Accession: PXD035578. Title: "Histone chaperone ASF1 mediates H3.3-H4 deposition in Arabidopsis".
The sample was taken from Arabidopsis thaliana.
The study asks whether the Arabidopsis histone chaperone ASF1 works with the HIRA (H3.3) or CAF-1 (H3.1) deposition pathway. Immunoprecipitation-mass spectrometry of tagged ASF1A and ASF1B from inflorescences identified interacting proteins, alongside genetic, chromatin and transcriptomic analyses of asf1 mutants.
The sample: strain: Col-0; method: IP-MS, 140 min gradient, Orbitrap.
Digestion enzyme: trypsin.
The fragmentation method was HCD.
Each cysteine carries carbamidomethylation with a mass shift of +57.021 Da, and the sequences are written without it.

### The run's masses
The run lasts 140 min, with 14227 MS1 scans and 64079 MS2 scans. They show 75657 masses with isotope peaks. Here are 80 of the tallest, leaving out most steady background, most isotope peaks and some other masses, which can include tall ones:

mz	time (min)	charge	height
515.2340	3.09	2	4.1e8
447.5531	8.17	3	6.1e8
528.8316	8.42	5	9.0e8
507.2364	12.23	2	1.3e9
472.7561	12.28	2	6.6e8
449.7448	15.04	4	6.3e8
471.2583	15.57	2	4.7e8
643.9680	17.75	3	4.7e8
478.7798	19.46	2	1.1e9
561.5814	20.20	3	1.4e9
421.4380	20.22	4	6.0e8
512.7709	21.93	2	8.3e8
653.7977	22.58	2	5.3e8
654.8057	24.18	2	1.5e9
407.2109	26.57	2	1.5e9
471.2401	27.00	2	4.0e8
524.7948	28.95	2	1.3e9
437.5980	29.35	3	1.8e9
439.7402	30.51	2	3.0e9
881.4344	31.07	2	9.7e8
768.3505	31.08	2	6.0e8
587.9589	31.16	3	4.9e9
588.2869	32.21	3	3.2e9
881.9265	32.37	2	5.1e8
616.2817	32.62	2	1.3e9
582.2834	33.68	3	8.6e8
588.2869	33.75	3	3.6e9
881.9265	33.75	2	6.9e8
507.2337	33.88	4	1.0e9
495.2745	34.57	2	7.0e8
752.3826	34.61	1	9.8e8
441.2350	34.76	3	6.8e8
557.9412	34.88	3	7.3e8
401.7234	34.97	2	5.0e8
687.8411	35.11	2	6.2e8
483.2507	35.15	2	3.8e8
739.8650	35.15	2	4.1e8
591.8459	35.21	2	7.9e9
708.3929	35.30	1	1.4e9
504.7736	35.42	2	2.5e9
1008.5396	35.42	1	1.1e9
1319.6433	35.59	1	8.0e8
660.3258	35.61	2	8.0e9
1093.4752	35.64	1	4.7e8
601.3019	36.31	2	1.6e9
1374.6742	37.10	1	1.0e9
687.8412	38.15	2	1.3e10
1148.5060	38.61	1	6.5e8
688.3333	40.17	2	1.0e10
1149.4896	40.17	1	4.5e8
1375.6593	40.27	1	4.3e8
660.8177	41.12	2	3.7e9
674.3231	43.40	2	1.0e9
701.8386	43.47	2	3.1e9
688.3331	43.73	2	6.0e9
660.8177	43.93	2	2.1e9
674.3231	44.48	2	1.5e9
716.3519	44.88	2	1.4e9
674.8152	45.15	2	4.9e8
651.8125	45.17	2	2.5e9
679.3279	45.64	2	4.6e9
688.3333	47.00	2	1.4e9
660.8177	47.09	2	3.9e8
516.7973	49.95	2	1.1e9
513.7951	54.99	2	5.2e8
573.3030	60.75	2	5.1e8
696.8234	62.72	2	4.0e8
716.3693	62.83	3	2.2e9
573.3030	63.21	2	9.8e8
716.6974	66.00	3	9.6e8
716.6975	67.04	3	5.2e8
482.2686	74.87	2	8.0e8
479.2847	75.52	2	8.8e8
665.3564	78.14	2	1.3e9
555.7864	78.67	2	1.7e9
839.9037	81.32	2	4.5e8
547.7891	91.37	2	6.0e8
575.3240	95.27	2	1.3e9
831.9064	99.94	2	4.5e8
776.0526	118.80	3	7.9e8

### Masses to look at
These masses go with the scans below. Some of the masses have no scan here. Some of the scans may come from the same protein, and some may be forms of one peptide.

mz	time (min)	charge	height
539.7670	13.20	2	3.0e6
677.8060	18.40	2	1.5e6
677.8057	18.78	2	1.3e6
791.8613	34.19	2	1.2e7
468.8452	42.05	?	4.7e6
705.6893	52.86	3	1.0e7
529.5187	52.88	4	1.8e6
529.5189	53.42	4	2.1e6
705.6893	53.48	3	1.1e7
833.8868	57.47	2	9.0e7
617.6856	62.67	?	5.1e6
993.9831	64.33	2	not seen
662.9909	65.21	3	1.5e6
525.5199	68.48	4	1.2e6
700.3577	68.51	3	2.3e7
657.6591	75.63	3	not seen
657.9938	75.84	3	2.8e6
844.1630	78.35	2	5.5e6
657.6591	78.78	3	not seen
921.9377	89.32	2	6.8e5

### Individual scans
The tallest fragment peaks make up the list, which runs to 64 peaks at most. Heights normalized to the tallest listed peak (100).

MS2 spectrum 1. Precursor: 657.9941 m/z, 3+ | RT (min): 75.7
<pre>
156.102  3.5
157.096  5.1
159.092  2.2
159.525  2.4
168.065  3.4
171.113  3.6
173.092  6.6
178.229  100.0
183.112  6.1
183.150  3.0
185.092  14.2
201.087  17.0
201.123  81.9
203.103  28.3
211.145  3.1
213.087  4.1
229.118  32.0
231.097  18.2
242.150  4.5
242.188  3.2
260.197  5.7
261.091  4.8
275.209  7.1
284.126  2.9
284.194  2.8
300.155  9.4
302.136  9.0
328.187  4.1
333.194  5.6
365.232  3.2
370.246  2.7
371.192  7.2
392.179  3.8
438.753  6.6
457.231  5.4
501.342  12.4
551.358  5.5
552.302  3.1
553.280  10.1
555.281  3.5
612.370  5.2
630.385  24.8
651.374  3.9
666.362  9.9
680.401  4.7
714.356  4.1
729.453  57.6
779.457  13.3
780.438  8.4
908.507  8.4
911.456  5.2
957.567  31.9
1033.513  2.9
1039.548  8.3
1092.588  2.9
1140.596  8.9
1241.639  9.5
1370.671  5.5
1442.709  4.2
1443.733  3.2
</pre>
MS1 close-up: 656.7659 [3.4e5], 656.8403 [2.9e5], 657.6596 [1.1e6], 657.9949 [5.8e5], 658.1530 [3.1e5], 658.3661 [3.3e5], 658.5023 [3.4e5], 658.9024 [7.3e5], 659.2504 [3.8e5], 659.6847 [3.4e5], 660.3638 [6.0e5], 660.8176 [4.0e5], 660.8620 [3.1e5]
Fragment matches: 275.21 -> y2 +KK | 551.36 -> y4 +YL | 680.40 -> y5 +E | 779.46 -> y6 +V | 908.51 -> y7 +E | 1039.55 -> y8 +M | 1140.60 -> y9 +T | 1241.64 -> y10 +T | 1370.67 -> y11 +E | 231.10 -> b2 +TE | 302.14 -> b3 +A | 213.09 -> b2-H2O | 284.13 -> b3-H2O | 203.10 -> a2
Proposed peptide: TEAEVAETTMEVEYLKK picked at isotope +1
Est. probability: 99%
Alternatives: none close

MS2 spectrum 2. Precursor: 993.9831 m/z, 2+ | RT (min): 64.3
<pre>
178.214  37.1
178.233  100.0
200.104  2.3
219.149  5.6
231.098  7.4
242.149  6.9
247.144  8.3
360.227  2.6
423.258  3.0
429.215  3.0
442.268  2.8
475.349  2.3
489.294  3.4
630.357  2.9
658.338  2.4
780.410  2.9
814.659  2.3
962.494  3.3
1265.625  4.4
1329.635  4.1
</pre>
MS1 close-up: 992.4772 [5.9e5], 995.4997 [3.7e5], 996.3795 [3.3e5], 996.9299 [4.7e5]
Fragment matches: 423.26 -> y3 +YLK | 780.41 -> y6 +EVE | 1329.64 -> y11 | 658.34 -> b6 | 1265.63 -> y11-CH4SO
Proposed peptide: KTEAEVAETTM[Oxidation]EVEYLK
Est. probability: 60%
Alternatives: none of these - 40%

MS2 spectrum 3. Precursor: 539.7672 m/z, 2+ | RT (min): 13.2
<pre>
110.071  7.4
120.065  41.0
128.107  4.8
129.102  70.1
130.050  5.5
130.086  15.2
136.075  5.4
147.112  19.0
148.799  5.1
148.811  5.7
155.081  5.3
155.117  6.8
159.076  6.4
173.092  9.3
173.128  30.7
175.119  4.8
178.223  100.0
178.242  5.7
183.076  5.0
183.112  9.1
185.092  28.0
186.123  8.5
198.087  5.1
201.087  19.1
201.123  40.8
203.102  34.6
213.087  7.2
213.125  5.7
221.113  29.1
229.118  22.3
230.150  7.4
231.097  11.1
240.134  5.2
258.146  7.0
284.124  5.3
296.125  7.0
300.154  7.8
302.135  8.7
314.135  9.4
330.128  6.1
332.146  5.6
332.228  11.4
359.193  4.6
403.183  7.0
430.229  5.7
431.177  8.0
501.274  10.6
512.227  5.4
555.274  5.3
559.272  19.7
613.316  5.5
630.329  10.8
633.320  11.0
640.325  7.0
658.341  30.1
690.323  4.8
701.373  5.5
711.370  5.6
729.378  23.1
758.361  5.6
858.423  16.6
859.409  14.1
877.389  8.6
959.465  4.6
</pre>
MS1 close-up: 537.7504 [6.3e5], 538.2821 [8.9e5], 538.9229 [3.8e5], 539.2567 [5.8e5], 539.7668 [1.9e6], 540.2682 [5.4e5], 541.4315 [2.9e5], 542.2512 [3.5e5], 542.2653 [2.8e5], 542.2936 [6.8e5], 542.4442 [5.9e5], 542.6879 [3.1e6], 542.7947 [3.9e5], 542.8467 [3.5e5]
Fragment matches: 120.07 -> y1 +T | 221.11 -> y2 +T | 230.15 -> b2 +KT | 359.19 -> b3 +E | 430.23 -> b4 +A | 559.27 -> b5 +E | 658.34 -> b6 +V | 729.38 -> b7 +A | 858.42 -> b8 +E | 959.47 -> b9 +T | 203.10 -> y2-H2O | 332.15 -> y3-H2O | 403.18 -> y4-H2O | 213.13 -> b2-NH3 | 640.33 -> b6-H2O | 711.37 -> b7-H2O | 284.12 -> internal-TEA-H2O | 300.15 -> internal-AEV | 302.14 -> internal-TEA | 330.13 -> internal-EAE | 431.18 -> internal-TEAE
Proposed peptide: KTEAEVAETT
Est. probability: 99%
Alternatives: none close

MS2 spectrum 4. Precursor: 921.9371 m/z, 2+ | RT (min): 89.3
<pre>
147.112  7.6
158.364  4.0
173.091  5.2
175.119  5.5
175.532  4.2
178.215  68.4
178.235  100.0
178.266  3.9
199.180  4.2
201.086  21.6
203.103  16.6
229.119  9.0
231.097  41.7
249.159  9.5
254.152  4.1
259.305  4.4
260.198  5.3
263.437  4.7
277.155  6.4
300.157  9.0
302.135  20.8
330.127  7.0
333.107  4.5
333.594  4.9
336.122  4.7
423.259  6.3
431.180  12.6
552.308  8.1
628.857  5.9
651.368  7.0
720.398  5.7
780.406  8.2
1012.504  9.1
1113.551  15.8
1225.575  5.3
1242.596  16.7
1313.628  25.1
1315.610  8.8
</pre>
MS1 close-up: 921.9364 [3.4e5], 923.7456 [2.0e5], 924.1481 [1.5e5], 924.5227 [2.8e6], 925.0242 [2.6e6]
Fragment matches: 147.11 -> y1 +K | 260.20 -> y2 +L | 423.26 -> y3 +Y | 552.31 -> y4 +E | 651.37 -> y5 +V | 780.41 -> y6 +E | 1012.50 -> y8 +TM | 1113.55 -> y9 +T | 1242.60 -> y10 +E | 1313.63 -> y11 +A | 231.10 -> b2 +TE | 302.14 -> b3 +A | 431.18 -> b4 +E | 1225.58 -> y10-NH3 | 203.10 -> a2 | 173.09 -> internal-EA-CO | 201.09 -> internal-EA | 229.12 -> internal-EV | 249.16 -> internal-YL-CO | 277.16 -> internal-YL | 300.16 -> internal-AEV | 330.13 -> internal-EAE
Proposed peptide: TEAEVAETTMEVEYLK
Est. probability: 99%
Alternatives: none close

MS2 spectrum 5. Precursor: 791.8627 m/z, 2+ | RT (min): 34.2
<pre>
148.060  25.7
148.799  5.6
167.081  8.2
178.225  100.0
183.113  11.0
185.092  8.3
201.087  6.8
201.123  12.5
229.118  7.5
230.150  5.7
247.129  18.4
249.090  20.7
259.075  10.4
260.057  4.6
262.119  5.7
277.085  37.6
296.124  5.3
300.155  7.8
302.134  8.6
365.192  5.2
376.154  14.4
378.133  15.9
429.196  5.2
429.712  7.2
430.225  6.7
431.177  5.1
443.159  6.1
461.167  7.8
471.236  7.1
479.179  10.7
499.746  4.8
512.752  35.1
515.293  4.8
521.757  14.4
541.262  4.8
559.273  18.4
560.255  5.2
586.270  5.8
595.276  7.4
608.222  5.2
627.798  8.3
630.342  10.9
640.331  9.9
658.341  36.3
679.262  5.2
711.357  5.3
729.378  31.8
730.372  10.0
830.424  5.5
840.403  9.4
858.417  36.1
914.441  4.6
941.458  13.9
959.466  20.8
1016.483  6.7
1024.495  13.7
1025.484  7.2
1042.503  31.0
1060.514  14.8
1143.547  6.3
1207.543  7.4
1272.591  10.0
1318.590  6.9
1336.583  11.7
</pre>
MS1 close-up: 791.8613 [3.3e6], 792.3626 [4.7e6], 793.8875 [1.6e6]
Relative to scan 3, the neutral mass is about 504.19 Da heavier. Shared peaks include that scan's b2, b4, b5, b6, b7, b8 and b9.
Fragment matches: 148.06 -> y1 +E | 247.13 -> y2 +V | 230.15 -> b2 +KT | 430.23 -> b4 +EA | 559.27 -> b5 +E | 658.34 -> b6 +V | 729.38 -> b7 +A | 365.19 -> b7^2+ | 858.42 -> b8 +E | 429.71 -> b8^2+ | 959.47 -> b9 +T | 1060.51 -> b10 +T | 1207.54 -> b11 +M[Oxidation] | 1336.58 -> b12 +E | 229.12 -> y2-H2O | 560.26 -> y5-CH4SO | 541.26 -> b5-H2O | 640.33 -> b6-H2O | 711.36 -> b7-H2O | 840.40 -> b8-H2O | 941.46 -> b9-H2O | 471.24 -> b9-H2O^2+ | 1042.50 -> b10-H2O | 521.76 -> b10-H2O^2+ | 1143.55 -> b11-CH4SO | 595.28 -> b11-H2O^2+ | 1272.59 -> b12-CH4SO | 1318.59 -> b12-H2O | 630.34 -> a6 | 830.42 -> a8 | 201.09 -> internal-EA | 249.09 -> internal-TM[Oxidation] | 259.08 -> internal-M[Oxidation]E-H2O | 277.09 -> internal-M[Oxidation]E | 300.16 -> internal-AEV | 302.13 -> internal-TEA | 376.15 -> internal-M[Oxidation]EV | 378.13 -> internal-TM[Oxidation]E | 429.20 -> internal-EAEV | 431.18 -> internal-TEAE | 479.18 -> internal-ETTM[Oxidation]
Proposed peptide: KTEAEVAETTM[Oxidation]EVE
Est. probability: 99%
Alternatives: none close

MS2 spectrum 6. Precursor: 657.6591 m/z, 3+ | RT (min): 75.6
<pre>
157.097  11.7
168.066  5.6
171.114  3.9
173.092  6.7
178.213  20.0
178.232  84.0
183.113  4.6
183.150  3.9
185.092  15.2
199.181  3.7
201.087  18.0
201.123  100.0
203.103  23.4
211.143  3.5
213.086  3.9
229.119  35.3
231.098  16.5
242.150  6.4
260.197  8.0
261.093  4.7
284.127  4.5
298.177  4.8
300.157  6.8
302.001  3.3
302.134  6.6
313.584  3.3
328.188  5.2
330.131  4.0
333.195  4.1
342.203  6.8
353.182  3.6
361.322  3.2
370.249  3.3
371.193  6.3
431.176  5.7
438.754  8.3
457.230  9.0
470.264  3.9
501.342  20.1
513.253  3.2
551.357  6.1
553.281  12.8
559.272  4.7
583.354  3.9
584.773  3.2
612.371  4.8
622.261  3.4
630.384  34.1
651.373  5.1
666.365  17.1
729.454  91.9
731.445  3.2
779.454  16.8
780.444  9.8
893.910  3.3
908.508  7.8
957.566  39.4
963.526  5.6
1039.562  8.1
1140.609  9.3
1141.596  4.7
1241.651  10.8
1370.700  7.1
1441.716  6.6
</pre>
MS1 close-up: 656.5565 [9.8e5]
Against scan 4, the neutral mass is about 128.10 Da heavier. The peaks in common include scan 4's b2, b3 and b4. Shifted by that mass: that scan's y3 to 551.36 (y4 here), y5 to 779.45 (y6 here), y6 to 908.51 (y7 here), y8 to 1140.61 (y9 here), y9 to 1241.65 (y10 here).
Fragment matches: 551.36 -> y4 | 779.45 -> y6 +VE | 908.51 -> y7 +E | 1039.56 -> y8 +M | 1140.61 -> y9 +T | 1241.65 -> y10 +T | 1370.70 -> y11 +E | 1441.72 -> y12 +A | 231.10 -> b2 +TE | 302.13 -> b3 +A | 431.18 -> b4 +E | 213.09 -> b2-H2O | 284.13 -> b3-H2O | 203.10 -> a2
Proposed peptide: TEAEVAETTMEVEYLKK
Est. probability: 98%
Alternatives: none close

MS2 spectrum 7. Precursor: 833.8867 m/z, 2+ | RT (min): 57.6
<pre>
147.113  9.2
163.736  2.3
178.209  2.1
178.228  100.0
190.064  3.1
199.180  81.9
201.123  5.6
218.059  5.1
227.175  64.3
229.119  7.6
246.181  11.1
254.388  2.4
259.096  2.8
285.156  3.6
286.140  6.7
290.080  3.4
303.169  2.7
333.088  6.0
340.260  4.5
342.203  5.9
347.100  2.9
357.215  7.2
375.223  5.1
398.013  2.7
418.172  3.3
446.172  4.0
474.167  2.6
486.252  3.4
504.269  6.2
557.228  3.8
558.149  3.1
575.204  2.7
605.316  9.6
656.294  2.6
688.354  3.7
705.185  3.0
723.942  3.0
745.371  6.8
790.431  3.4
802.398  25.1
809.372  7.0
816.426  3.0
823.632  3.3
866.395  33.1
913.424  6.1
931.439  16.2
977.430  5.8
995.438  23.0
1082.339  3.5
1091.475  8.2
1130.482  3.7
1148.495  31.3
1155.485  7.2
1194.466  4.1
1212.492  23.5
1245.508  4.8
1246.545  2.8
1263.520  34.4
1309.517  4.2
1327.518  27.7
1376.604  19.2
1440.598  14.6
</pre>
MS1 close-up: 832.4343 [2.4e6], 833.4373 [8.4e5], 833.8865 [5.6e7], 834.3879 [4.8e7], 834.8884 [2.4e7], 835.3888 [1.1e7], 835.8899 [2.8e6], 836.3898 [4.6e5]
Fragment matches: 147.11 -> y1 +K | 246.18 -> y2 +V | 375.22 -> y3 +E | 504.27 -> y4 +E | 605.32 -> y5 +T | 809.37 -> y7 +GM[Oxidation] | 866.40 -> y8 +G | 995.44 -> y9 +E | 1212.49 -> y11 +GC | 1327.52 -> y12 +D | 1440.60 -> y13 +L | 227.18 -> b2 +LL | 340.26 -> b3 +L | 357.22 -> y3-H2O | 486.25 -> y4-H2O | 688.35 -> y6-CH4SO | 745.37 -> y7-CH4SO | 802.40 -> y8-CH4SO | 931.44 -> y9-CH4SO | 977.43 -> y9-H2O | 1091.48 -> y10-CH4SO | 1148.50 -> y11-CH4SO | 1194.47 -> y11-H2O | 1263.52 -> y12-CH4SO | 1309.52 -> y12-H2O | 1376.60 -> y13-CH4SO | 199.18 -> a2 | 190.06 -> internal-GC-CO | 201.12 -> internal-LD-CO | 218.06 -> internal-GC | 229.12 -> internal-LD | 286.14 -> internal-LDG | 290.08 -> internal-CE | 333.09 -> internal-DGC | 342.20 -> internal-LLD | 347.10 -> internal-GCE | 446.17 -> internal-LDGC
Proposed peptide: LLLDGCEGGM[Oxidation]TEEVK
Est. probability: 99%
Alternatives: none close

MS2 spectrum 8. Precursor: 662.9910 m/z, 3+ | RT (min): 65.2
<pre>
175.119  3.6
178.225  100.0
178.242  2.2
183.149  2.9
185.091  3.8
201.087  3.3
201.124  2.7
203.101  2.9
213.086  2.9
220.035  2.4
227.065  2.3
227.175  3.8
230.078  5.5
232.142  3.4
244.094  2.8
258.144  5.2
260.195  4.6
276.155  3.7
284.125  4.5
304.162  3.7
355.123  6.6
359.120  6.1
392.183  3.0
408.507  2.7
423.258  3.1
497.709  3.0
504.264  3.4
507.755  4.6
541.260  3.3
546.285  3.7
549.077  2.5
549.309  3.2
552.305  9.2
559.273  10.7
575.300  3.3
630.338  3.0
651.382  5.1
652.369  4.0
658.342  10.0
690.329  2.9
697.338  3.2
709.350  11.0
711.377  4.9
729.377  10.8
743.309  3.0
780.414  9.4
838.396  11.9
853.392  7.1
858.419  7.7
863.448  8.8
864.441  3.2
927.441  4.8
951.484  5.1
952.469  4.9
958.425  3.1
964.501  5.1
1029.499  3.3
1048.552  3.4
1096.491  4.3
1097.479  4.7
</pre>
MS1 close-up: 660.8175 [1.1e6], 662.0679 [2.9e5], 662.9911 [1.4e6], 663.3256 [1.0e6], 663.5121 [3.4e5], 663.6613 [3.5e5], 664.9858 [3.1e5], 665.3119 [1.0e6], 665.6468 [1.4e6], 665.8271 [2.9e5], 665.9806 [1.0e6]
Relative to scan 5, this peptide measures about 404.24 Da heavier. Shared peaks include scan 5's b5, b6, b7 and b8. Shifted by that mass: that scan's y1 to 552.31 (y4 here), y2 to 651.38 (y5 here).
Fragment matches: 260.20 -> y2 +LK | 423.26 -> y3 +Y | 552.31 -> y4 +E | 651.38 -> y5 +V | 780.41 -> y6 +E | 927.44 -> y7 +M[Oxidation] | 559.27 -> b5 | 658.34 -> b6 +V | 729.38 -> b7 +A | 858.42 -> b8 +E | 863.45 -> y7-CH4SO | 964.50 -> y8-CH4SO | 541.26 -> b5-H2O | 711.38 -> b7-H2O | 392.18 -> internal-VEY
Proposed peptide: KTEAEVAETTM[Oxidation]EVEYLK
Est. probability: 99%
Alternatives: none close

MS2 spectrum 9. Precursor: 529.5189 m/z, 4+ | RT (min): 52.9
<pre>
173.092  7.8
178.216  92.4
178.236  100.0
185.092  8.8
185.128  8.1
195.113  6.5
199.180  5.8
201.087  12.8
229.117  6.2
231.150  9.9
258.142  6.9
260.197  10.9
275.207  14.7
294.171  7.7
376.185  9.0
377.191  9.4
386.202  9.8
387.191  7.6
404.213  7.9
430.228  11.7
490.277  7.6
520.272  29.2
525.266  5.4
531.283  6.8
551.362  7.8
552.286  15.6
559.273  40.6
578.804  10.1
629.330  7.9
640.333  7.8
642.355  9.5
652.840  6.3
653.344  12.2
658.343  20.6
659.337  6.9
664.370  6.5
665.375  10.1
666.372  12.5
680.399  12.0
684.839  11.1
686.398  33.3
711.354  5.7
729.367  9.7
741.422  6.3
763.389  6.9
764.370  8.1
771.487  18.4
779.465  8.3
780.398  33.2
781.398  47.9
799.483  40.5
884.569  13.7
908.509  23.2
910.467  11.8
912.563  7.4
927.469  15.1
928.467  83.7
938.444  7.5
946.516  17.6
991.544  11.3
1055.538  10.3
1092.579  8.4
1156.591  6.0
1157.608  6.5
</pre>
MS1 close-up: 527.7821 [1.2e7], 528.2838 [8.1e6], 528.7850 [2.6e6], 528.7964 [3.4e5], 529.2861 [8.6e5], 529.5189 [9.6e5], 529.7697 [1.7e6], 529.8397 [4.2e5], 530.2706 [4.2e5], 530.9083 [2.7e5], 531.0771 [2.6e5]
Against scan 8, this peptide measures about 128.10 Da heavier. Shared peaks include scan 8's b5, b6 and b7. Moved by the same mass: that scan's y3 to 551.36 (y4 here), y4 to 680.40 (y5 here), y5 to 779.47 (y6 here), y6 to 908.51 (y7 here), y7 to 1055.54 (y8 here).
Fragment matches: 275.21 -> y2 +KK | 551.36 -> y4 +YL | 680.40 -> y5 +E | 779.47 -> y6 +V | 908.51 -> y7 +E | 1055.54 -> y8 +M[Oxidation] | 1156.59 -> y9 +T | 578.80 -> y9^2+ | 386.20 -> y9^3+ | 629.33 -> y10^2+ +T | 430.23 -> b4 | 559.27 -> b5 +E | 658.34 -> b6 +V | 729.37 -> b7 +A | 991.54 -> y8-CH4SO | 684.84 -> y11-H2O^2+ | 640.33 -> b6-H2O | 711.35 -> b7-H2O | 525.27 -> parent-NH3^4+
Proposed peptide: KTEAEVAETTM[Oxidation]EVEYLKK
Est. probability: 99%
Alternatives: none close

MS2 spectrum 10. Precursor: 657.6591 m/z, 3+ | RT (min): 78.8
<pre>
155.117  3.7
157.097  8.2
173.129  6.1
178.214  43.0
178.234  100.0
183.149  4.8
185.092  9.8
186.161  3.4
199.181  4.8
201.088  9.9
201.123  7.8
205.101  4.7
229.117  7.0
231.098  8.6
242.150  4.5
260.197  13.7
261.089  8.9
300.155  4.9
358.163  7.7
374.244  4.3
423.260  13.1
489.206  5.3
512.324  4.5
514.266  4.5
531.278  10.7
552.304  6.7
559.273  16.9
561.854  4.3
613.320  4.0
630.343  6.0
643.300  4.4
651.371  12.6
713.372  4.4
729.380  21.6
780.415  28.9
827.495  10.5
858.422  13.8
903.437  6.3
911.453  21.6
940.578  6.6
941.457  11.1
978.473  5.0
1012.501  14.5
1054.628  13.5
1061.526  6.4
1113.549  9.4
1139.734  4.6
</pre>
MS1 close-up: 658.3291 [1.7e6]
Against scan 8, this peptide measures about 16.00 Da lighter. Recurring here: scan 8's b5, b7, b8, y2, y3, y4, y5 and y6. Moved by the same mass: that scan's y7 to 911.45.
Fragment matches: 260.20 -> y2 +LK | 423.26 -> y3 +Y | 552.30 -> y4 +E | 651.37 -> y5 +V | 780.42 -> y6 +E | 911.45 -> y7 +M | 1012.50 -> y8 +T | 1113.55 -> y9 +T | 559.27 -> b5 | 729.38 -> b7 +VA | 858.42 -> b8 +E | 941.46 -> b9-H2O | 531.28 -> a5 | 300.16 -> internal-AEV | 358.16 -> internal-EVE
Proposed peptide: KTEAEVAETTMEVEYLK
Est. probability: 99%
Alternatives: none close

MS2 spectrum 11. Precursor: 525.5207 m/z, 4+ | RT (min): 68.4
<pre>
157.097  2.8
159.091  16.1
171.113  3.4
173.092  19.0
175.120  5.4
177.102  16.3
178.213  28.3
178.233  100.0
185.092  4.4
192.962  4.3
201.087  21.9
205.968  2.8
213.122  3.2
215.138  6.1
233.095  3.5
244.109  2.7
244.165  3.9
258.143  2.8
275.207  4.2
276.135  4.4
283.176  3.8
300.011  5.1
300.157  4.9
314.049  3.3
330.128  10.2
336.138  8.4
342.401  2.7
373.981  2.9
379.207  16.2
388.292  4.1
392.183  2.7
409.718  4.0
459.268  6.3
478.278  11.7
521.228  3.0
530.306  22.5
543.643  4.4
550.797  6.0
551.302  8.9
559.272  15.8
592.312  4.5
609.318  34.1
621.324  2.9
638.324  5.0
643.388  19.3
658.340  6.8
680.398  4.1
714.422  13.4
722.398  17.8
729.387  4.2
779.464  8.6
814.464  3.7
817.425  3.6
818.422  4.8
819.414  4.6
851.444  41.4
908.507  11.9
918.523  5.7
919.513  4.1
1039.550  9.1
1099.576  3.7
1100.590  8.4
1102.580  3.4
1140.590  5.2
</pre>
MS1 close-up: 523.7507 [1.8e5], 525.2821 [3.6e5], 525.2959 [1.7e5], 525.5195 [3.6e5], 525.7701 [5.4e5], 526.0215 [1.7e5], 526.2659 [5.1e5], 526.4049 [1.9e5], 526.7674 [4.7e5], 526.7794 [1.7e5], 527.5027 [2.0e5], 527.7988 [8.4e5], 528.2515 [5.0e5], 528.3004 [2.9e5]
Compared with scan 9, this peptide measures about 15.99 Da lighter. Shared peaks include that scan's b5, b6, y2, y5, y6 and y7. Shifted by that mass, divided by the ion's charge: that scan's y8 to 1039.55, y9 to 1140.59, y10^2+ to 621.32.
Fragment matches: 275.21 -> y2 +KK | 388.29 -> y3 +L | 680.40 -> y5 +EY | 779.46 -> y6 +V | 908.51 -> y7 +E | 1039.55 -> y8 +M | 1140.59 -> y9 +T | 621.32 -> y10^2+ +T | 559.27 -> b5 | 658.34 -> b6 +V | 729.39 -> b7 +A | 213.12 -> b2-NH3
Proposed peptide: KTEAEVAETTMEVEYLKK
Est. probability: 90%
Alternatives: none close

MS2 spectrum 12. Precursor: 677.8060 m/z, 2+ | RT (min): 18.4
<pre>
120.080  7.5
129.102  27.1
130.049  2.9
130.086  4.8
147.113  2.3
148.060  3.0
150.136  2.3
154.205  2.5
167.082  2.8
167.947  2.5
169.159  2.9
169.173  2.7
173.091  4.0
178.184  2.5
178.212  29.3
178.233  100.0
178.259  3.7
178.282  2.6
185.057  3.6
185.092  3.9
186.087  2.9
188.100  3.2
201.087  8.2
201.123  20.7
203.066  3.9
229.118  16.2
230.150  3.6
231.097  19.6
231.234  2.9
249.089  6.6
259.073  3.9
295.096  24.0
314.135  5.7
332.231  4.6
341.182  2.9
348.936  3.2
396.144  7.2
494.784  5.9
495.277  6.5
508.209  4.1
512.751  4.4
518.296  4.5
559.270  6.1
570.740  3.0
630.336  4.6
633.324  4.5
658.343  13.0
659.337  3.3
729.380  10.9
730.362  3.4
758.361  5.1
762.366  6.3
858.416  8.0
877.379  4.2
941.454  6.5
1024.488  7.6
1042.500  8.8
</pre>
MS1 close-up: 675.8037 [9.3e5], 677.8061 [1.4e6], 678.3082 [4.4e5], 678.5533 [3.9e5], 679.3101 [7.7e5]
Against scan 5, this peptide measures about 228.11 Da lighter. The peaks in common include that scan's b2, b5, b6, b7, b8 and y1.
Fragment matches: 148.06 -> y1 +E | 295.10 -> y2 +M[Oxidation] | 396.14 -> y3 +T | 230.15 -> b2 +KT | 559.27 -> b5 +EAE | 658.34 -> b6 +V | 729.38 -> b7 +A | 858.42 -> b8 +E | 130.05 -> y1-H2O | 231.10 -> y2-CH4SO | 341.18 -> b3-H2O | 941.45 -> b9-H2O | 1042.50 -> b10-H2O
Proposed peptide: KTEAEVAETTM[Oxidation]E
Est. probability: 99%
Alternatives: none close

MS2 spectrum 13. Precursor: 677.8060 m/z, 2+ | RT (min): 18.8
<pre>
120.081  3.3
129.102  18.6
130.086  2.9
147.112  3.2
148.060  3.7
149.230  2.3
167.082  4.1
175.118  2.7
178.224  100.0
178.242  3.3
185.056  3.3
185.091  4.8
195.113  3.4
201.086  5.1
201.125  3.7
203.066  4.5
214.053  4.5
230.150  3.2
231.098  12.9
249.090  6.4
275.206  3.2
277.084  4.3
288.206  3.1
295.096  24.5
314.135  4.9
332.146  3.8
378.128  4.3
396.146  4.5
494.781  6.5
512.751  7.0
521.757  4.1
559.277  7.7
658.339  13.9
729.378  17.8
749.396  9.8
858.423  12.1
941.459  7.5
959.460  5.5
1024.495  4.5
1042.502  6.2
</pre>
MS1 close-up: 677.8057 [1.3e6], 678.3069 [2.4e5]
Same precursor as scan 12 and at about the same time. Recurring here: that scan's b2, b5, b6, b7, b8, y1, y2 and y3.
Fragment matches: 148.06 -> y1 +E | 295.10 -> y2 +M[Oxidation] | 396.15 -> y3 +T | 230.15 -> b2 +KT | 559.28 -> b5 +EAE | 658.34 -> b6 +V | 729.38 -> b7 +A | 858.42 -> b8 +E | 959.46 -> b9 +T | 231.10 -> y2-CH4SO | 277.08 -> y2-H2O | 332.15 -> y3-CH4SO | 378.13 -> y3-H2O | 941.46 -> b9-H2O | 1042.50 -> b10-H2O | 521.76 -> b10-H2O^2+
Proposed peptide: KTEAEVAETTM[Oxidation]E
Est. probability: 99%
Alternatives: none close

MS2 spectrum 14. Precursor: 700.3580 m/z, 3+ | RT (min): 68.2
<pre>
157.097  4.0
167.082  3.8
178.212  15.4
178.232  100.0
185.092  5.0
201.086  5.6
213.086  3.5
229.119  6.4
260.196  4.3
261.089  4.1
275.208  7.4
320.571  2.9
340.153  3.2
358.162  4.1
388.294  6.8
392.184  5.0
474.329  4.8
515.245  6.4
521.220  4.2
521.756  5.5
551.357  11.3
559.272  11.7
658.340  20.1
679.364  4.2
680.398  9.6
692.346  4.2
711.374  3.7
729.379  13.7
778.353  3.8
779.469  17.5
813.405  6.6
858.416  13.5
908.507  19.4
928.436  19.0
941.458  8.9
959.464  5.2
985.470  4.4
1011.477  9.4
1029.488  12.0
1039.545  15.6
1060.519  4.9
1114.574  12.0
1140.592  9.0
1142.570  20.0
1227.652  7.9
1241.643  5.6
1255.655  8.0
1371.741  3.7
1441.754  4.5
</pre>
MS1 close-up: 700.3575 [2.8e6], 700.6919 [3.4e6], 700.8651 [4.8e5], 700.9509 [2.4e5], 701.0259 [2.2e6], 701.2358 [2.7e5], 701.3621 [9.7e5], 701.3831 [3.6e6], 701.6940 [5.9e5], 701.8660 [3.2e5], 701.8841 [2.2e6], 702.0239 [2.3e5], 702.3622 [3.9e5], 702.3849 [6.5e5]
The same neutral mass as scan 11, in a different charge state and at about the same time. Shared peaks include scan 11's b7, y2, y3, y5, y6, y7, y8 and y9.
Fragment matches: 275.21 -> y2 +KK | 388.29 -> y3 +L | 551.36 -> y4 +Y | 680.40 -> y5 +E | 779.47 -> y6 +V | 908.51 -> y7 +E | 1039.55 -> y8 +M | 1140.59 -> y9 +T | 1241.64 -> y10 +T | 559.27 -> b5 | 658.34 -> b6 +V | 729.38 -> b7 +A | 858.42 -> b8 +E | 959.46 -> b9 +T | 1060.52 -> b10 +T | 711.37 -> b7-H2O | 941.46 -> b9-H2O | 521.76 -> b10-H2O^2+ | 340.15 -> internal-EVE-H2O | 358.16 -> internal-EVE | 392.18 -> internal-VEY
Proposed peptide: KTEAEVAETTMEVEYLKK
Est. probability: 99%
Alternatives: none close

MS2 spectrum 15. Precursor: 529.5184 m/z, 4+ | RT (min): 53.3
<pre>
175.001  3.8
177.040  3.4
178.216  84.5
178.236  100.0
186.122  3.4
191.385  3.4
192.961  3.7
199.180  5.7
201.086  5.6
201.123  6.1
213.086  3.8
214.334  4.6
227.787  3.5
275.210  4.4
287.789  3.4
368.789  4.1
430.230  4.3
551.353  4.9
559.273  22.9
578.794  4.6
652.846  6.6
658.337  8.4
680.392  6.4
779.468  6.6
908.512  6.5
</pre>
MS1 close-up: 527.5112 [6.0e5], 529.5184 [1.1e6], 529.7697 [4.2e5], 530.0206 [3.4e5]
The same precursor as scan 9 and at about the same time. Shared peaks include scan 9's b5, b6, y2, y4, y5, y6, y7 and y9^2+.
Fragment matches: 275.21 -> y2 +KK | 551.35 -> y4 +YL | 680.39 -> y5 +E | 779.47 -> y6 +V | 908.51 -> y7 +E | 578.79 -> y9^2+ +TM[Oxidation] | 430.23 -> b4 | 559.27 -> b5 +E | 658.34 -> b6 +V
Proposed peptide: KTEAEVAETTM[Oxidation]EVEYLKK
Est. probability: 99%
Alternatives: none close

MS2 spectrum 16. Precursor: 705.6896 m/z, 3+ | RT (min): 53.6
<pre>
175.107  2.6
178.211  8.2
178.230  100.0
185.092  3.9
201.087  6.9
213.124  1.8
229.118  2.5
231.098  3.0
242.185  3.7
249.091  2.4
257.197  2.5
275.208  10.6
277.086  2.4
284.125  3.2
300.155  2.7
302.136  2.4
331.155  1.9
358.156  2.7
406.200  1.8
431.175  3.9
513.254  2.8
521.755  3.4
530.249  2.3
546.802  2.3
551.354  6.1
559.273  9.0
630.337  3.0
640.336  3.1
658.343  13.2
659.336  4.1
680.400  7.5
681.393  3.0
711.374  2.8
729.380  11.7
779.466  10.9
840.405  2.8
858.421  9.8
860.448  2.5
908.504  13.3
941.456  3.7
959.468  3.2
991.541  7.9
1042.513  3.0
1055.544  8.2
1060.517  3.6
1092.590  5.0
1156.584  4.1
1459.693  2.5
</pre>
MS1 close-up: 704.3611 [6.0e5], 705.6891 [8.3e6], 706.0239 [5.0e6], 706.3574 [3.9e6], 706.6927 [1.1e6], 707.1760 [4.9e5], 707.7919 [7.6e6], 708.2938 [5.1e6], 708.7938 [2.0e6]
Same neutral mass as scan 9, in a different charge state. Recurring here: scan 9's b7, y2, y4, y5, y6, y7, y8 and y9.
Fragment matches: 275.21 -> y2 +KK | 551.35 -> y4 +YL | 680.40 -> y5 +E | 779.47 -> y6 +V | 908.50 -> y7 +E | 1055.54 -> y8 +M[Oxidation] | 1156.58 -> y9 +T | 559.27 -> b5 | 658.34 -> b6 +V | 729.38 -> b7 +A | 858.42 -> b8 +E | 959.47 -> b9 +T | 1060.52 -> b10 +T | 257.20 -> y2-H2O | 991.54 -> y8-CH4SO | 1092.59 -> y9-CH4SO | 213.12 -> b2-NH3 | 640.34 -> b6-H2O | 711.37 -> b7-H2O | 840.41 -> b8-H2O | 941.46 -> b9-H2O | 1042.51 -> b10-H2O | 521.76 -> b10-H2O^2+ | 201.09 -> internal-EA | 229.12 -> internal-EV | 231.10 -> internal-TE | 242.19 -> internal-LK | 249.09 -> internal-TM[Oxidation] | 277.09 -> internal-M[Oxidation]E | 284.13 -> internal-TEA-H2O | 300.16 -> internal-AEV | 302.14 -> internal-TEA | 406.20 -> internal-EYL | 431.18 -> internal-TEAE
Proposed peptide: KTEAEVAETTM[Oxidation]EVEYLKK
Est. probability: 99%
Alternatives: none close

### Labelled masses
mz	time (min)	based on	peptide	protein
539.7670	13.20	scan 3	KTEAEVAETT	PDP3
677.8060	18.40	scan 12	KTEAEVAETTM[Oxidation]E	PDP3
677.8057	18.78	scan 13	KTEAEVAETTM[Oxidation]E	PDP3
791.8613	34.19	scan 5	KTEAEVAETTM[Oxidation]EVE	PDP3
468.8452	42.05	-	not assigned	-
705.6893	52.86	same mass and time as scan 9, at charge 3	KTEAEVAETTM[Oxidation]EVEYLKK	PDP3
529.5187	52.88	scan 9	KTEAEVAETTM[Oxidation]EVEYLKK	PDP3
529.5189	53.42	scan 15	KTEAEVAETTM[Oxidation]EVEYLKK	PDP3
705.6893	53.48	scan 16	KTEAEVAETTM[Oxidation]EVEYLKK	PDP3
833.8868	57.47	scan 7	LLLDGCEGGM[Oxidation]TEEVK	PDP3
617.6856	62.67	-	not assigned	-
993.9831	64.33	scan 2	KTEAEVAETTM[Oxidation]EVEYLK (uncertain)	PDP3, if the peptide is right
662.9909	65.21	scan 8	KTEAEVAETTM[Oxidation]EVEYLK	PDP3
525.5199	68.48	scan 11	KTEAEVAETTMEVEYLKK	PDP3
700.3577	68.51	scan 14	KTEAEVAETTMEVEYLKK	PDP3
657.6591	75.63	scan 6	TEAEVAETTMEVEYLKK	PDP3
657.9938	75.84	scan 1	TEAEVAETTMEVEYLKK picked at isotope +1	PDP3
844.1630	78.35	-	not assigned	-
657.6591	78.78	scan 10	KTEAEVAETTMEVEYLK	PDP3
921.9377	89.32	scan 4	TEAEVAETTMEVEYLK	PDP3

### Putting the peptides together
- Scans 1, 3, 4, 5, 6, 7, 8, 9, 10, 11, 12, 13, 14, 15 and 16: 8 peptides of PWWP domain-containing protein 3 (PDP3, Q9FNE4). These scans cover residues 950-967 and 974-988 of its 1008 residues. Scan 2 may belong here too.